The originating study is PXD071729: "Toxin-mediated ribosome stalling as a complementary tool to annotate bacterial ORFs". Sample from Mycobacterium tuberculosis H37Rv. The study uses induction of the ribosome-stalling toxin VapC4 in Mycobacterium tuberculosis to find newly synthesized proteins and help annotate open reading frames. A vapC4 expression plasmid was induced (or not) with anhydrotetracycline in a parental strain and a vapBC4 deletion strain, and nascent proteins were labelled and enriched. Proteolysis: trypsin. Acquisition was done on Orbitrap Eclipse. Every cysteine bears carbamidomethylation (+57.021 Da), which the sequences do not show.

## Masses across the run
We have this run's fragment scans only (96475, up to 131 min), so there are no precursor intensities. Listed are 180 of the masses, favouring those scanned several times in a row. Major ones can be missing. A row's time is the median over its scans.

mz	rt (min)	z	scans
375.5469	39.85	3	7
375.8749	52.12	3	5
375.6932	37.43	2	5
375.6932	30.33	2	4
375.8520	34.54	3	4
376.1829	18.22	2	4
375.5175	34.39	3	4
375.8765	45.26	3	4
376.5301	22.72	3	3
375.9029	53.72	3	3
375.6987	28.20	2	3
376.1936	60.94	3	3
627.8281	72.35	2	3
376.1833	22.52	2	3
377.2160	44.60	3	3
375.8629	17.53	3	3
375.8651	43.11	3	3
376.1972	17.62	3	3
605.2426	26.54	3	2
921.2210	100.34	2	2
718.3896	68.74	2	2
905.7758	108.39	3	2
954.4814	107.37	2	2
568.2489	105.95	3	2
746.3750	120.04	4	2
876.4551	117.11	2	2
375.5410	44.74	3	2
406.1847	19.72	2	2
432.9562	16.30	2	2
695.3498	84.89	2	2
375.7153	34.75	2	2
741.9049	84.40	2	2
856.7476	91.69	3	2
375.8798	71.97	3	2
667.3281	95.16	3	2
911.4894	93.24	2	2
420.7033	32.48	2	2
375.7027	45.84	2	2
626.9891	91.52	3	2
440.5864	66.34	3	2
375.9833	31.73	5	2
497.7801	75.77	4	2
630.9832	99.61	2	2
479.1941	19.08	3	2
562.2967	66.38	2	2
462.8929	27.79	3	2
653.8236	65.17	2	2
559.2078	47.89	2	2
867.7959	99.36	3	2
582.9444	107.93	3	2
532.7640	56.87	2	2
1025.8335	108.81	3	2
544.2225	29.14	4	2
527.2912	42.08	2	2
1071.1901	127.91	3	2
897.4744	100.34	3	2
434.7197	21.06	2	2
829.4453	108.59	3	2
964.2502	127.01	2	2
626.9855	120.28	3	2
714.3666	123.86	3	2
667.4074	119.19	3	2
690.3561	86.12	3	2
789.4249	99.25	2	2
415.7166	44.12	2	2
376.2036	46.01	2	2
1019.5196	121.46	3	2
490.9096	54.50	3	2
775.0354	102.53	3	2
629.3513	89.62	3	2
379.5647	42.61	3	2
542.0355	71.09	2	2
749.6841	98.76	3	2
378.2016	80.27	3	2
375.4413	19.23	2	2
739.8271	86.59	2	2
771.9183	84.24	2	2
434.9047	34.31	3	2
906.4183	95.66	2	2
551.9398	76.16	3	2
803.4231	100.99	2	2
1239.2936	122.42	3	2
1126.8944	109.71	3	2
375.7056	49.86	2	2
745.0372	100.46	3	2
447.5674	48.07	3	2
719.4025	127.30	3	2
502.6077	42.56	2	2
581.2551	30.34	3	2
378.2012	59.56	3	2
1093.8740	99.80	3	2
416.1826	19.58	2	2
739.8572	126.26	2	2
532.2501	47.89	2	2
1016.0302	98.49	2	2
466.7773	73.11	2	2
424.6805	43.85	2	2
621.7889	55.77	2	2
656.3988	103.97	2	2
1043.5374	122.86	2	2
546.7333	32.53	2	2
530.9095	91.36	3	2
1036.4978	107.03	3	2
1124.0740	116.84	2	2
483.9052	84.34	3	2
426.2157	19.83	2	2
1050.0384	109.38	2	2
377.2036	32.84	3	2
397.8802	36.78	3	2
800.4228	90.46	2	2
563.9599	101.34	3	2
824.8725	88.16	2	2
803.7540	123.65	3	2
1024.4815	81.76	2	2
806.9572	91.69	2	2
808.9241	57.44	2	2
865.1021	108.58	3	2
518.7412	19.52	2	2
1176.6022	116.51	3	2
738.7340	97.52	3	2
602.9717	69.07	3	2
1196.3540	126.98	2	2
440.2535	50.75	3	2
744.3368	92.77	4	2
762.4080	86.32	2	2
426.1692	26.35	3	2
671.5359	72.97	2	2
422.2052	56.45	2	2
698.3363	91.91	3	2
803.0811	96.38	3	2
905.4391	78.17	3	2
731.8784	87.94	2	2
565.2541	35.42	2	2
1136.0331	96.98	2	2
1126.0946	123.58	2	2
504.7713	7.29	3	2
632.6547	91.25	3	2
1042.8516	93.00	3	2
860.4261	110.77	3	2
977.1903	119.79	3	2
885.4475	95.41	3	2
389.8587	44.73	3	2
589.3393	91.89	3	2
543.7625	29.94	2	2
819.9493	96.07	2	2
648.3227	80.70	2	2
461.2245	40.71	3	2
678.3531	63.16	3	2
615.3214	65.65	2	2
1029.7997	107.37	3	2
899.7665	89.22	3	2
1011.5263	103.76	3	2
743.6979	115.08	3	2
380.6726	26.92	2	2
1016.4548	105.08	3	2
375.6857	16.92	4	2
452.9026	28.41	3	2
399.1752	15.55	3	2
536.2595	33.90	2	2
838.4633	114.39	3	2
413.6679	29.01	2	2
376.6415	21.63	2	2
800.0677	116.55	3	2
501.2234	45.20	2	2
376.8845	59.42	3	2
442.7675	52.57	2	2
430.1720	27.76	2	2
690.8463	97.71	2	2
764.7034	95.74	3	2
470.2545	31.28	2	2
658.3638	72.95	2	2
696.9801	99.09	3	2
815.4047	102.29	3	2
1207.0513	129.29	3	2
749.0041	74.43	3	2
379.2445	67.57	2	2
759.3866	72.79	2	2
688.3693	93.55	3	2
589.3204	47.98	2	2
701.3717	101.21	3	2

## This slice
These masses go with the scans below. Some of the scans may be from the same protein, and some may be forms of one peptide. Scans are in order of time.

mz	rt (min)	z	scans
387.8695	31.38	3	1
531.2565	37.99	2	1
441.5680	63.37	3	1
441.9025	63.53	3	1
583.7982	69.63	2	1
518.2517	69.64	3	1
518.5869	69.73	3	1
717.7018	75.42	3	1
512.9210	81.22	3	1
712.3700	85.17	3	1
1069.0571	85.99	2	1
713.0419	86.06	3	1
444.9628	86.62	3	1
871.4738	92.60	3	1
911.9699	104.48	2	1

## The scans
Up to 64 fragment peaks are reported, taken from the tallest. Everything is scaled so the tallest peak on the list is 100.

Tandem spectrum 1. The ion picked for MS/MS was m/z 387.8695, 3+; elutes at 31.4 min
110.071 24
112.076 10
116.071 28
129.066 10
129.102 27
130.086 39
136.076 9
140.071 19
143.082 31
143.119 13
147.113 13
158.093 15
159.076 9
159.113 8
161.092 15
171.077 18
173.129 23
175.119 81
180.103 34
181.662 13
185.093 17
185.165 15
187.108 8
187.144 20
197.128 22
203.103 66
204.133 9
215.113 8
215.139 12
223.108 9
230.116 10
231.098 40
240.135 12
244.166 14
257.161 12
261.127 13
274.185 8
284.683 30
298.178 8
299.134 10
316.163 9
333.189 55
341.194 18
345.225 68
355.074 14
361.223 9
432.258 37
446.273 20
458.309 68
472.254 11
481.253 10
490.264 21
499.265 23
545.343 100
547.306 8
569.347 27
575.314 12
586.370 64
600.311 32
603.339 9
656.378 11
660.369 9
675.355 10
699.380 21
Best match: TTLM[+15.9949]VTGTHGK (confidence 0.99)
Protein: UDP-N-acetylmuramate--L-alanine ligase (murC, P9WJL7)
Matched peaks:
- 147.113: y1
- 204.133: y2
- 341.194: y3
- 499.265: y5
- 600.311: y6
- 699.380: y7
- 203.103: b2
- 129.102: y1-H2O
- 130.086: y1-NH3
- 187.108: y2-NH3
- 481.253: y5-H2O
- 185.093: b2-H2O
- 298.178: b3-H2O
- 110.071: imm. H

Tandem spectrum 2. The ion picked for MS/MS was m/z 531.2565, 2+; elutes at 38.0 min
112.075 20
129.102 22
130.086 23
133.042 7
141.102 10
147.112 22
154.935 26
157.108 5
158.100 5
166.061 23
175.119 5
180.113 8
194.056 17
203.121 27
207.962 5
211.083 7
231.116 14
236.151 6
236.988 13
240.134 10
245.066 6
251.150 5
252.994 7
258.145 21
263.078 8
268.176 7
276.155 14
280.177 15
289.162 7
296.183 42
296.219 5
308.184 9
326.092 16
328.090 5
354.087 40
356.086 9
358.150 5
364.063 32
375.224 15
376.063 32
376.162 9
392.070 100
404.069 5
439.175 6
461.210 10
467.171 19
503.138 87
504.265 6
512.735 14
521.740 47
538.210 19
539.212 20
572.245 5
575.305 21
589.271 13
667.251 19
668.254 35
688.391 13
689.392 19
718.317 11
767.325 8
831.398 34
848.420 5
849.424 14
Best match: MVLEQGDGGR (confidence 0.90)
Protein: UDP-N-acetylmuramate--L-alanine ligase (murC, P9WJL7)
Matched peaks:
- 175.119: y1
- 289.162: y3
- 461.210: y5
- 589.271: y6
- 718.317: y7
- 831.398: y8
- 231.116: b2
- 157.108: y1-H2O
- 572.245: y6-NH3
- 203.121: a2

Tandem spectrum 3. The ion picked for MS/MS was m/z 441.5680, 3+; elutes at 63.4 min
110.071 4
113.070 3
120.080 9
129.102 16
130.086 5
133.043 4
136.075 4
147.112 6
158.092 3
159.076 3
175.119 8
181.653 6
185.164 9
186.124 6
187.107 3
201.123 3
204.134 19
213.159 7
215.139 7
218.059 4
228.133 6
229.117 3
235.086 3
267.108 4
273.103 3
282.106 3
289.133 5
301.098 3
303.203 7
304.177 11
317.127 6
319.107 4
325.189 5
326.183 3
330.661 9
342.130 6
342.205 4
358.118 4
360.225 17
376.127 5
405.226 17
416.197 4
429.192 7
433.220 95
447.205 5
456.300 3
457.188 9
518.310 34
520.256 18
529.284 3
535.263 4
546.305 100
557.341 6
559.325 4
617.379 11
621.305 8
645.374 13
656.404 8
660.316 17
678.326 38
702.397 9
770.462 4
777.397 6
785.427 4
Best match: RFELVGTCGVGK (confidence 0.99)
Protein: UDP-N-acetylmuramate--L-alanine ligase (murC, P9WJL7)
Matched peaks:
- 147.112: y1
- 204.134: y2
- 303.203: y3
- 360.225: y4
- 520.256: y5
- 621.305: y6
- 678.326: y7
- 777.397: y8
- 304.177: b2
- 433.220: b3
- 546.305: b4
- 645.374: b5
- 702.397: b6
- 129.102: y1-H2O
- 130.086: y1-NH3
- 186.124: y2-H2O
- 187.107: y2-NH3
- 660.316: y7-H2O
- 330.661: y7-H2O++
- 416.197: b3-NH3
- 529.284: b4-NH3
- 785.427: b7-H2O
- 405.226: a3
- 518.310: a4
- 617.379: a5
- 159.076: GT internal
- 185.164: LV-CO internal
- 213.159: LV internal
- 218.059: CG internal
- 301.098: GTC-H2O internal
- 317.127: CGV internal
- 319.107: GTC internal
- 342.205: ELV internal
- 376.127: GTCG internal
- 120.080: imm. F
- 133.043: imm. C(cam)

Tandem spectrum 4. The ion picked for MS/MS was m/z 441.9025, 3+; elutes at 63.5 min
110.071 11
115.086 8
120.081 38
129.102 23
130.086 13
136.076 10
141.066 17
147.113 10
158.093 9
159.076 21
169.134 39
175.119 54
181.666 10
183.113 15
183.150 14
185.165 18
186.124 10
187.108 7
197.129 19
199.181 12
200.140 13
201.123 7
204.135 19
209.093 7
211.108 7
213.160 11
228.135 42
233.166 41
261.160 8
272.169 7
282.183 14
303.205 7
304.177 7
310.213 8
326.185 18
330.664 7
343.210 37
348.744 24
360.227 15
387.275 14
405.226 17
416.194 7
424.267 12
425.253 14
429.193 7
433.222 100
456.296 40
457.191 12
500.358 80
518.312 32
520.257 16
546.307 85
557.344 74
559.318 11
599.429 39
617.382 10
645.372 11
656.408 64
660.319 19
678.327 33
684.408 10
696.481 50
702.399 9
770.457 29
Best match: RFELVGTCGVGK with an M+1 precursor (confidence 0.99)
Protein: UDP-N-acetylmuramate--L-alanine ligase (murC, P9WJL7)
Matched peaks:
- 147.113: y1
- 204.135: y2
- 303.205: y3
- 360.227: y4
- 520.257: y5
- 678.327: y7
- 304.177: b2
- 433.222: b3
- 546.307: b4
- 645.372: b5
- 702.399: b6
- 129.102: y1-H2O
- 130.086: y1-NH3
- 186.124: y2-H2O
- 187.108: y2-NH3
- 660.319: y7-H2O
- 330.664: y7-H2O++
- 416.194: b3-NH3
- 405.226: a3
- 518.312: a4
- 617.382: a5
- 120.081: imm. F

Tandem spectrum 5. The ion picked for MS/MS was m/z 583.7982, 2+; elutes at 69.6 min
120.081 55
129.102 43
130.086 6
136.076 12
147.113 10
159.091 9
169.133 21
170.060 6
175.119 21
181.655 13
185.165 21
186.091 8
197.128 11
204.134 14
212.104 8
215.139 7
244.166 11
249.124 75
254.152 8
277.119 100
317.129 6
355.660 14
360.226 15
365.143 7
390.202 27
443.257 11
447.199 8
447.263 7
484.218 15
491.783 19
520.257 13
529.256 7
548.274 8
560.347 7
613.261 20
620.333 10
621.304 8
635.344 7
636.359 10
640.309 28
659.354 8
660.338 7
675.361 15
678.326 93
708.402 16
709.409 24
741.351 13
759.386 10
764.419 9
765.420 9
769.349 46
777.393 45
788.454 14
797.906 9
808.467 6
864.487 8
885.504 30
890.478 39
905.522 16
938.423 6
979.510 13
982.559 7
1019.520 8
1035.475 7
Against scan 3, the neutral mass is about 156.10 Da lighter. Shared peaks include scan 3's y1, y2, y4, y5, y6, y7 and y8. Moved by the same mass: that scan's b3 to 277.119 (b2 here), b4 to 390.202 (b3 here).
Best match: FELVGTCGVGK (confidence 0.99)
Protein: UDP-N-acetylmuramate--L-alanine ligase (murC, P9WJL7)
Matched peaks:
- 147.113: y1
- 204.134: y2
- 360.226: y4
- 520.257: y5
- 621.304: y6
- 678.326: y7
- 777.393: y8
- 890.478: y9
- 1019.520: y10
- 277.119: b2
- 390.202: b3
- 129.102: y1-H2O
- 130.086: y1-NH3
- 759.386: y8-H2O
- 249.124: a2
- 317.129: CGV internal
- 120.081: imm. F
Looks chimeric with: GVPRDDEPPLDLSNVK/3 at m/z 584.30, with b3 254.152, b6 640.309, b7 769.349, y7 788.454, y8 885.504, y9 982.559

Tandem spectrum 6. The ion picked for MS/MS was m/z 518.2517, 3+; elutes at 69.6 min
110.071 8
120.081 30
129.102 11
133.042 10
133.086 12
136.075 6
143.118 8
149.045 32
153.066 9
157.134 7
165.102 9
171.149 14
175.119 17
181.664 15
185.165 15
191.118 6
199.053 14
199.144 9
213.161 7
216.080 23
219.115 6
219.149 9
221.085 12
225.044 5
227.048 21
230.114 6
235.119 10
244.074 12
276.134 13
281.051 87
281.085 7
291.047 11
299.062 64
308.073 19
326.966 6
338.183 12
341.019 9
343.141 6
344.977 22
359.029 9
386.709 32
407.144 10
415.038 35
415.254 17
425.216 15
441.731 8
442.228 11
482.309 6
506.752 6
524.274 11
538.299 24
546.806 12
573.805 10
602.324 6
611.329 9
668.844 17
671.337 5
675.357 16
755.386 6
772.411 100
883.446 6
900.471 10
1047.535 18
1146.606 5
Best match: CM[+15.9949]VVFQPHLYSR (confidence 0.99)
Protein: UDP-N-acetylmuramate--L-alanine ligase (murC, P9WJL7)
Matched peaks:
- 175.119: y1
- 425.216: y3
- 538.299: y4
- 675.357: y5
- 338.183: y5++
- 772.411: y6
- 386.709: y6++
- 900.471: y7
- 1047.535: y8
- 524.274: y8++
- 1146.606: y9
- 573.805: y9++
- 308.073: b2
- 407.144: b3
- 755.386: y6-NH3
- 883.446: y7-NH3
- 441.731: y7-H2O++
- 442.228: y7-NH3++
- 244.074: b2-CH4SO
- 343.141: b3-CH4SO
- 133.042: a1
- 110.071: imm. H
- 120.081: imm. F
- 136.075: imm. Y

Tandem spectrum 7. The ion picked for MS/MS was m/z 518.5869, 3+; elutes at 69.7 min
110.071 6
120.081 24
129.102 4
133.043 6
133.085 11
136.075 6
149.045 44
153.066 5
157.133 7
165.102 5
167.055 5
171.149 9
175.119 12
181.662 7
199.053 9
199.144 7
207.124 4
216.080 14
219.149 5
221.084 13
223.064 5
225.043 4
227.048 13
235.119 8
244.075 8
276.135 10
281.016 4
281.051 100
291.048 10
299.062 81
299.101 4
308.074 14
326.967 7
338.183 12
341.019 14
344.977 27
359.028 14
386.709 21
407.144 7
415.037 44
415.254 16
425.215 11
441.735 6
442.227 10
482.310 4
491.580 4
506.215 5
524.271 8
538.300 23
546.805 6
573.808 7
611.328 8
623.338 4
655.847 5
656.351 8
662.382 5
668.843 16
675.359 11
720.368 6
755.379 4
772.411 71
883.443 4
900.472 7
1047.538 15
Best match: CM[+15.9949]VVFQPHLYSR with an M+1 precursor (confidence 0.99)
Protein: UDP-N-acetylmuramate--L-alanine ligase (murC, P9WJL7)
Matched peaks:
- 175.119: y1
- 425.215: y3
- 538.300: y4
- 675.359: y5
- 338.183: y5++
- 772.411: y6
- 386.709: y6++
- 900.472: y7
- 1047.538: y8
- 524.271: y8++
- 573.808: y9++
- 623.338: y10++
- 308.074: b2
- 407.144: b3
- 506.215: b4
- 755.379: y6-NH3
- 883.443: y7-NH3
- 441.735: y7-H2O++
- 442.227: y7-NH3++
- 244.075: b2-CH4SO
- 133.043: a1
- 110.071: imm. H
- 120.081: imm. F
- 136.075: imm. Y

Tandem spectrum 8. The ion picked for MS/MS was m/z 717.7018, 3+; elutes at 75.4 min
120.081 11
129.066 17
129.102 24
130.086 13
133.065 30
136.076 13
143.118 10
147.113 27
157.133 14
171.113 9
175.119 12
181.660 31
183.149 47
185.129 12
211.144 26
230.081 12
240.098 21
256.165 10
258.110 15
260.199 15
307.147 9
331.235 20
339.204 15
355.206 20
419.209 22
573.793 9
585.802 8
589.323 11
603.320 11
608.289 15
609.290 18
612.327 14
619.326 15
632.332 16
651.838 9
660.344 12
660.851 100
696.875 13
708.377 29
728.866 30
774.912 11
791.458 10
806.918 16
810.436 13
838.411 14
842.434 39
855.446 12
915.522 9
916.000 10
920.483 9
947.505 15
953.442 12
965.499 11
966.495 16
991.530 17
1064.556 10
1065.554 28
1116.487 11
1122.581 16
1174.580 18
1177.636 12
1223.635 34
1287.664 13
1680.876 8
Best match: EQPLAGVSGASVAEHVTVPM[+15.9949]R (confidence 0.90)
Protein: UDP-N-acetylmuramate--L-alanine ligase (murC, P9WJL7)
Matched peaks:
- 175.119: y1
- 419.209: y3
- 619.326: y5
- 855.446: y7
- 728.866: y14++
- 806.918: y16++
- 842.434: y17++
- 947.505: y19++
- 258.110: b2
- 791.458: y7-CH4SO
- 966.495: y8-H2O
- 991.530: y9-CH4SO
- 1177.636: y11-CH4SO
- 1223.635: y11-H2O
- 774.912: y16-CH4SO++
- 810.436: y17-CH4SO++
- 240.098: b2-H2O
- 339.204: QPL internal

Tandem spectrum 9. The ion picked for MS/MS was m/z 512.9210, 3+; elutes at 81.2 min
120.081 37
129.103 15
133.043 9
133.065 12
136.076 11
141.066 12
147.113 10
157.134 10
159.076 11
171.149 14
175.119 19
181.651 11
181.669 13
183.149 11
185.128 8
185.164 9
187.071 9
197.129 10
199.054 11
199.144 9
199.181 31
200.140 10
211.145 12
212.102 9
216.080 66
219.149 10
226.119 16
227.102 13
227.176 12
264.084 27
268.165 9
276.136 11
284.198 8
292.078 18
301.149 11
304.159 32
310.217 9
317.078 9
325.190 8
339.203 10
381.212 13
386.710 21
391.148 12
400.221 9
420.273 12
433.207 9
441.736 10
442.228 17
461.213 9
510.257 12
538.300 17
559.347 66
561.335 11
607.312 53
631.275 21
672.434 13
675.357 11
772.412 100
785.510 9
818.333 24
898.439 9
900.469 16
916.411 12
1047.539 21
Compared with scan 6, the neutral mass is about 15.99 Da lighter. The peaks in common include that scan's y1, y4, y5, y6, y6++, y7 and y8. Moved by the same mass: scan 6's b2 to 292.078, b3 to 391.148.
Best match: CMVVFQPHLYSR (confidence 0.99)
Protein: UDP-N-acetylmuramate--L-alanine ligase (murC, P9WJL7)
Matched peaks:
- 175.119: y1
- 538.300: y4
- 675.357: y5
- 772.412: y6
- 386.710: y6++
- 900.469: y7
- 1047.539: y8
- 292.078: b2
- 391.148: b3
- 441.736: y7-H2O++
- 442.228: y7-NH3++
- 133.043: a1
- 264.084: a2
- 120.081: imm. F
- 136.076: imm. Y

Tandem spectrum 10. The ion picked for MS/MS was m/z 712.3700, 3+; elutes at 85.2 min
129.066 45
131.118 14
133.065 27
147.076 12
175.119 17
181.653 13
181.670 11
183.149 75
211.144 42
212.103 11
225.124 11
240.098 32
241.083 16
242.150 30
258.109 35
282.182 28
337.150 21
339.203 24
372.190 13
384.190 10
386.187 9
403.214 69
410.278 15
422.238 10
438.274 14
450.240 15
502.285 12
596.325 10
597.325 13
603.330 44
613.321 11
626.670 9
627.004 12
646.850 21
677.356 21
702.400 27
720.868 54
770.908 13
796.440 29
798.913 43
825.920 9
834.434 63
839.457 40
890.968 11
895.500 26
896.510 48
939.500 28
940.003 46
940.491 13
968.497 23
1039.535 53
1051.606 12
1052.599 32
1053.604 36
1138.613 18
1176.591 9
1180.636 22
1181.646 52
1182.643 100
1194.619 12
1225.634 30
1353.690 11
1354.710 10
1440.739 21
Compared with scan 8, this peptide measures about 16.00 Da lighter. Recurring here: that scan's b2 and y1. Moved by the same mass, divided by the ion's charge: that scan's y3 to 403.214, y5 to 603.330, y7 to 839.457, y14++ to 720.868, y16++ to 798.913.
Best match: EQPLAGVSGASVAEHVTVPMR (confidence 0.99)
Protein: UDP-N-acetylmuramate--L-alanine ligase (murC, P9WJL7)
Matched peaks:
- 175.119: y1
- 403.214: y3
- 502.285: y4
- 603.330: y5
- 702.400: y6
- 839.457: y7
- 968.497: y8
- 1039.535: y9
- 1138.613: y10
- 1225.634: y11
- 613.321: y11++
- 1353.690: y13
- 677.356: y13++
- 1440.739: y14
- 720.868: y14++
- 798.913: y16++
- 834.434: y17++
- 890.968: y18++
- 939.500: y19++
- 626.670: y19+++
- 258.109: b2
- 386.187: y3-NH3
- 825.920: y17-NH3++
- 240.098: b2-H2O
- 241.083: b2-NH3
- 337.150: b3-H2O
- 450.240: b4-H2O
- 129.066: AG internal
- 183.149: PL-CO internal
- 211.144: PL internal
- 242.150: LAG internal
- 282.182: PLA internal
- 339.203: QPL internal
- 438.274: PLAGV internal
- 627.004: y19+++ isotope
- 940.003: y19++ isotope

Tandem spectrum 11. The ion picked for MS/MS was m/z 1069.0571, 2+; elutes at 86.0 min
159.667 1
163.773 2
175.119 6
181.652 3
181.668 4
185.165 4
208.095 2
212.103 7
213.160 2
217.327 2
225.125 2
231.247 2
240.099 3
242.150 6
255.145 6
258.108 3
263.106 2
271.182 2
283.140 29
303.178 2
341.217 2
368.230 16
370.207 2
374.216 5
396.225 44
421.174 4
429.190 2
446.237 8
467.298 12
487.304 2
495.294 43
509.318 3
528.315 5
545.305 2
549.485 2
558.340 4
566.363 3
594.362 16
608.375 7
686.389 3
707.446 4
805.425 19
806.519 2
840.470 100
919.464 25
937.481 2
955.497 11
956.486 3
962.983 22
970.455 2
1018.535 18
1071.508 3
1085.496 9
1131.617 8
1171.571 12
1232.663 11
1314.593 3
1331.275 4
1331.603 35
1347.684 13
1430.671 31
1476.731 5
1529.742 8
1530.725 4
Best match: IVPGGALVVCTDDPGGAALAQR (confidence 0.99)
Protein: UDP-N-acetylmuramate--L-alanine ligase (murC, P9WJL7)
Matched peaks:
- 175.119: y1
- 303.178: y2
- 374.216: y3
- 487.304: y4
- 558.340: y5
- 686.389: y7
- 840.470: y9
- 955.497: y10
- 1171.571: y12
- 1331.603: y13
- 1430.671: y14
- 1529.742: y15
- 962.983: y20++
- 213.160: b2
- 495.294: b6
- 608.375: b7
- 707.446: b8
- 806.519: b9
- 937.481: y10-H2O
- 185.165: a2
- 467.298: a6
- 212.103: PGG internal
- 242.150: GAL internal
- 283.140: PGGA internal
- 341.217: GALV internal
- 396.225: PGGAL internal

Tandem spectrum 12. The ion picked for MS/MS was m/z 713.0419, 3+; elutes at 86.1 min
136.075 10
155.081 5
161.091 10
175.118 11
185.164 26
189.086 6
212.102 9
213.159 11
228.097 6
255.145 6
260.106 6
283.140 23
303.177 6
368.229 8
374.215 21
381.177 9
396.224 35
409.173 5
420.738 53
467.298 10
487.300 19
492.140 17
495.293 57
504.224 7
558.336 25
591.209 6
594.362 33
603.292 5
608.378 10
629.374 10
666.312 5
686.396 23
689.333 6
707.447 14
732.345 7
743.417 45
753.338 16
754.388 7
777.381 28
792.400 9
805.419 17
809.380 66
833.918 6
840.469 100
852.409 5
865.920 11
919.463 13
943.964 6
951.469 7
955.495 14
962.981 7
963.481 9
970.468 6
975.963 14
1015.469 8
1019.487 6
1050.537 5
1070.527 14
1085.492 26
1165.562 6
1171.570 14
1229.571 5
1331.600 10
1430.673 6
Same neutral mass as scan 11, in a different charge state and at about the same time. Recurring here: that scan's y5, y7, y9, y10, y12, y13, y14 and y20++.
Best match: IVPGGALVVCTDDPGGAALAQR (confidence 0.99)
Protein: UDP-N-acetylmuramate--L-alanine ligase (murC, P9WJL7)
Matched peaks:
- 175.118: y1
- 303.177: y2
- 374.215: y3
- 487.300: y4
- 558.336: y5
- 629.374: y6
- 686.396: y7
- 743.417: y8
- 840.469: y9
- 420.738: y9++
- 955.495: y10
- 1070.527: y11
- 1171.570: y12
- 1331.600: y13
- 1430.673: y14
- 962.981: y20++
- 213.159: b2
- 495.293: b6
- 608.378: b7
- 707.447: b8
- 185.164: a2
- 467.298: a6
- 155.081: PG internal
- 212.102: PGG internal
- 260.106: VC internal
- 283.140: PGGA internal
- 396.224: PGGAL internal
- 492.140: CTDD internal
- 963.481: y20++ isotope

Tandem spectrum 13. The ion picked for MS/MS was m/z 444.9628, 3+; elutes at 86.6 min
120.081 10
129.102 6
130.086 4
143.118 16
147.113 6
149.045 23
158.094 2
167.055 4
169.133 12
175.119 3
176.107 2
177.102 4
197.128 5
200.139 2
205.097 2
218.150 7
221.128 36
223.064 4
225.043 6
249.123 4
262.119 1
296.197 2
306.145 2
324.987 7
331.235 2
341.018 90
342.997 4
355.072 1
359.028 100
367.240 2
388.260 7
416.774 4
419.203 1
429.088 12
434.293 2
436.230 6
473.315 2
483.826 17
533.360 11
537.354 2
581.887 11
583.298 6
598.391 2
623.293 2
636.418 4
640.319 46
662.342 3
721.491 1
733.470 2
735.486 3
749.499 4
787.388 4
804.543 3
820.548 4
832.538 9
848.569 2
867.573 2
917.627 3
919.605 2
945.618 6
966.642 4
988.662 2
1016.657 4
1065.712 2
Best match: GIPVVLRPAVLAK (confidence 0.99)
Protein: UDP-N-acetylmuramate--L-alanine ligase (murC, P9WJL7)
Matched peaks:
- 147.113: y1
- 218.150: y2
- 331.235: y3
- 598.391: y6
- 867.573: y8
- 434.293: y8++
- 966.642: y9
- 483.826: y9++
- 1065.712: y10
- 533.360: y10++
- 581.887: y11++
- 388.260: y11+++
- 735.486: b7
- 832.538: b8
- 416.774: b8++
- 129.102: y1-H2O
- 130.086: y1-NH3
- 200.139: y2-H2O
- 143.118: a2
- 804.543: a8
Looks chimeric with: TFGFGFGR/2 at m/z 444.72, with y1 175.119, b2 249.123, b3 306.145, y4 436.230, y5 583.298, y6 640.319, y7 787.388

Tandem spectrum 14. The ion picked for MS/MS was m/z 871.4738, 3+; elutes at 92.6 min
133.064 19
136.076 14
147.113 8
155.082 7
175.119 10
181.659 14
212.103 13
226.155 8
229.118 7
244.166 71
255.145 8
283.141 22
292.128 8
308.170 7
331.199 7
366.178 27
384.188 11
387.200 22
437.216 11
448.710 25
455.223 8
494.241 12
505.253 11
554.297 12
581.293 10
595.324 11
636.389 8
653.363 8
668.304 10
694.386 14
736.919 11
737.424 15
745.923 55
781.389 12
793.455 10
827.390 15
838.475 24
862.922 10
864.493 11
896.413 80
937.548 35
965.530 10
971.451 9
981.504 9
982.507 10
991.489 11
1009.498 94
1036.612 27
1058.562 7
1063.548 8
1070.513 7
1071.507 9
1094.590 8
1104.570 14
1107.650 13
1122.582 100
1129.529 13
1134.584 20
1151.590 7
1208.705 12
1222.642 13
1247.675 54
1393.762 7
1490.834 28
Best match: IGHDASSLDLLPGGATAVVTTHAAIPK (confidence 0.99)
Protein: UDP-N-acetylmuramate--L-alanine ligase (murC, P9WJL7)
Matched peaks:
- 147.113: y1
- 244.166: y2
- 636.389: y6
- 737.424: y7
- 838.475: y8
- 937.548: y9
- 1036.612: y10
- 1107.650: y11
- 1208.705: y12
- 1393.762: y15
- 1490.834: y16
- 745.923: y16++
- 308.170: b3
- 212.103: b4++
- 494.241: b5
- 668.304: b7
- 781.389: b8
- 896.413: b9
- 448.710: b9++
- 1009.498: b10
- 505.253: b10++
- 1122.582: b11
- 226.155: y2-H2O
- 736.919: y16-H2O++
- 793.455: y17-H2O++
- 991.489: b10-H2O
- 1104.570: b11-H2O
- 981.504: a10
- 1094.590: a11
- 155.082: PG internal
- 229.118: LD internal
- 283.141: PGGA internal
- 384.188: PGGAT internal
- 455.223: PGGATA internal
- 982.507: a10 isotope

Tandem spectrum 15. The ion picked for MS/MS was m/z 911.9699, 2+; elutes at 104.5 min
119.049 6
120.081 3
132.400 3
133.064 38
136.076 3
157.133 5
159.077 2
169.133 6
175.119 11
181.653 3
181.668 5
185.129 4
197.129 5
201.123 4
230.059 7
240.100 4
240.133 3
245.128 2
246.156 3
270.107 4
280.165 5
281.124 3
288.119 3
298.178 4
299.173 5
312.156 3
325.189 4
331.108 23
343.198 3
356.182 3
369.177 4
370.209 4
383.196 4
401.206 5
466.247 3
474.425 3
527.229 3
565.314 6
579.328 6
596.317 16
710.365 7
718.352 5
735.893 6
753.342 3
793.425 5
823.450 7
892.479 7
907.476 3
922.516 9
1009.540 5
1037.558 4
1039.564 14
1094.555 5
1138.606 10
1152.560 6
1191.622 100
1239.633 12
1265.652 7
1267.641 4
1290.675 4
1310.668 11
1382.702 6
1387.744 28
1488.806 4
Best match: ALNAADEVFVLDVYGAR (confidence 0.99)
Protein: UDP-N-acetylmuramate--L-alanine ligase (murC, P9WJL7)
Matched peaks:
- 175.119: y1
- 246.156: y2
- 466.247: y4
- 565.314: y5
- 793.425: y7
- 892.479: y8
- 1039.564: y9
- 1138.606: y10
- 1382.702: y12
- 185.129: b2
- 299.173: b3
- 370.209: b4
- 718.352: y13-H2O++
- 157.133: a2
- 120.081: imm. F
- 136.076: imm. Y

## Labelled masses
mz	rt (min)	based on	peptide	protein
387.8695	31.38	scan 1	TTLM[+15.9949]VTGTHGK	murC
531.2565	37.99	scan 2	MVLEQGDGGR	murC
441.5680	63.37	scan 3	RFELVGTCGVGK	murC
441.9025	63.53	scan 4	RFELVGTCGVGK with an M+1 precursor	murC
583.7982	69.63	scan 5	FELVGTCGVGK	murC
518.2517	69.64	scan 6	CM[+15.9949]VVFQPHLYSR	murC
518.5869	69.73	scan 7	CM[+15.9949]VVFQPHLYSR with an M+1 precursor	murC
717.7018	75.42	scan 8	EQPLAGVSGASVAEHVTVPM[+15.9949]R	murC
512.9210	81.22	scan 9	CMVVFQPHLYSR	murC
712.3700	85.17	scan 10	EQPLAGVSGASVAEHVTVPMR	murC
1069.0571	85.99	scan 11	IVPGGALVVCTDDPGGAALAQR	murC
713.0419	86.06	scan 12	IVPGGALVVCTDDPGGAALAQR	murC
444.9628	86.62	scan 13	GIPVVLRPAVLAK	murC
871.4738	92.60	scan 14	IGHDASSLDLLPGGATAVVTTHAAIPK	murC
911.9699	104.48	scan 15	ALNAADEVFVLDVYGAR	murC

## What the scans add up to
- Scans 1, 2, 3, 4, 5, 6, 7, 8, 9, 10, 11, 12, 13, 14 and 15: 10 peptides of UDP-N-acetylmuramate--L-alanine ligase (murC, P9WJL7). These scans cover residues 60-86, 98-110, 116-126, 216-237, 332-343, 368-389 and 400-437 of its 494 residues.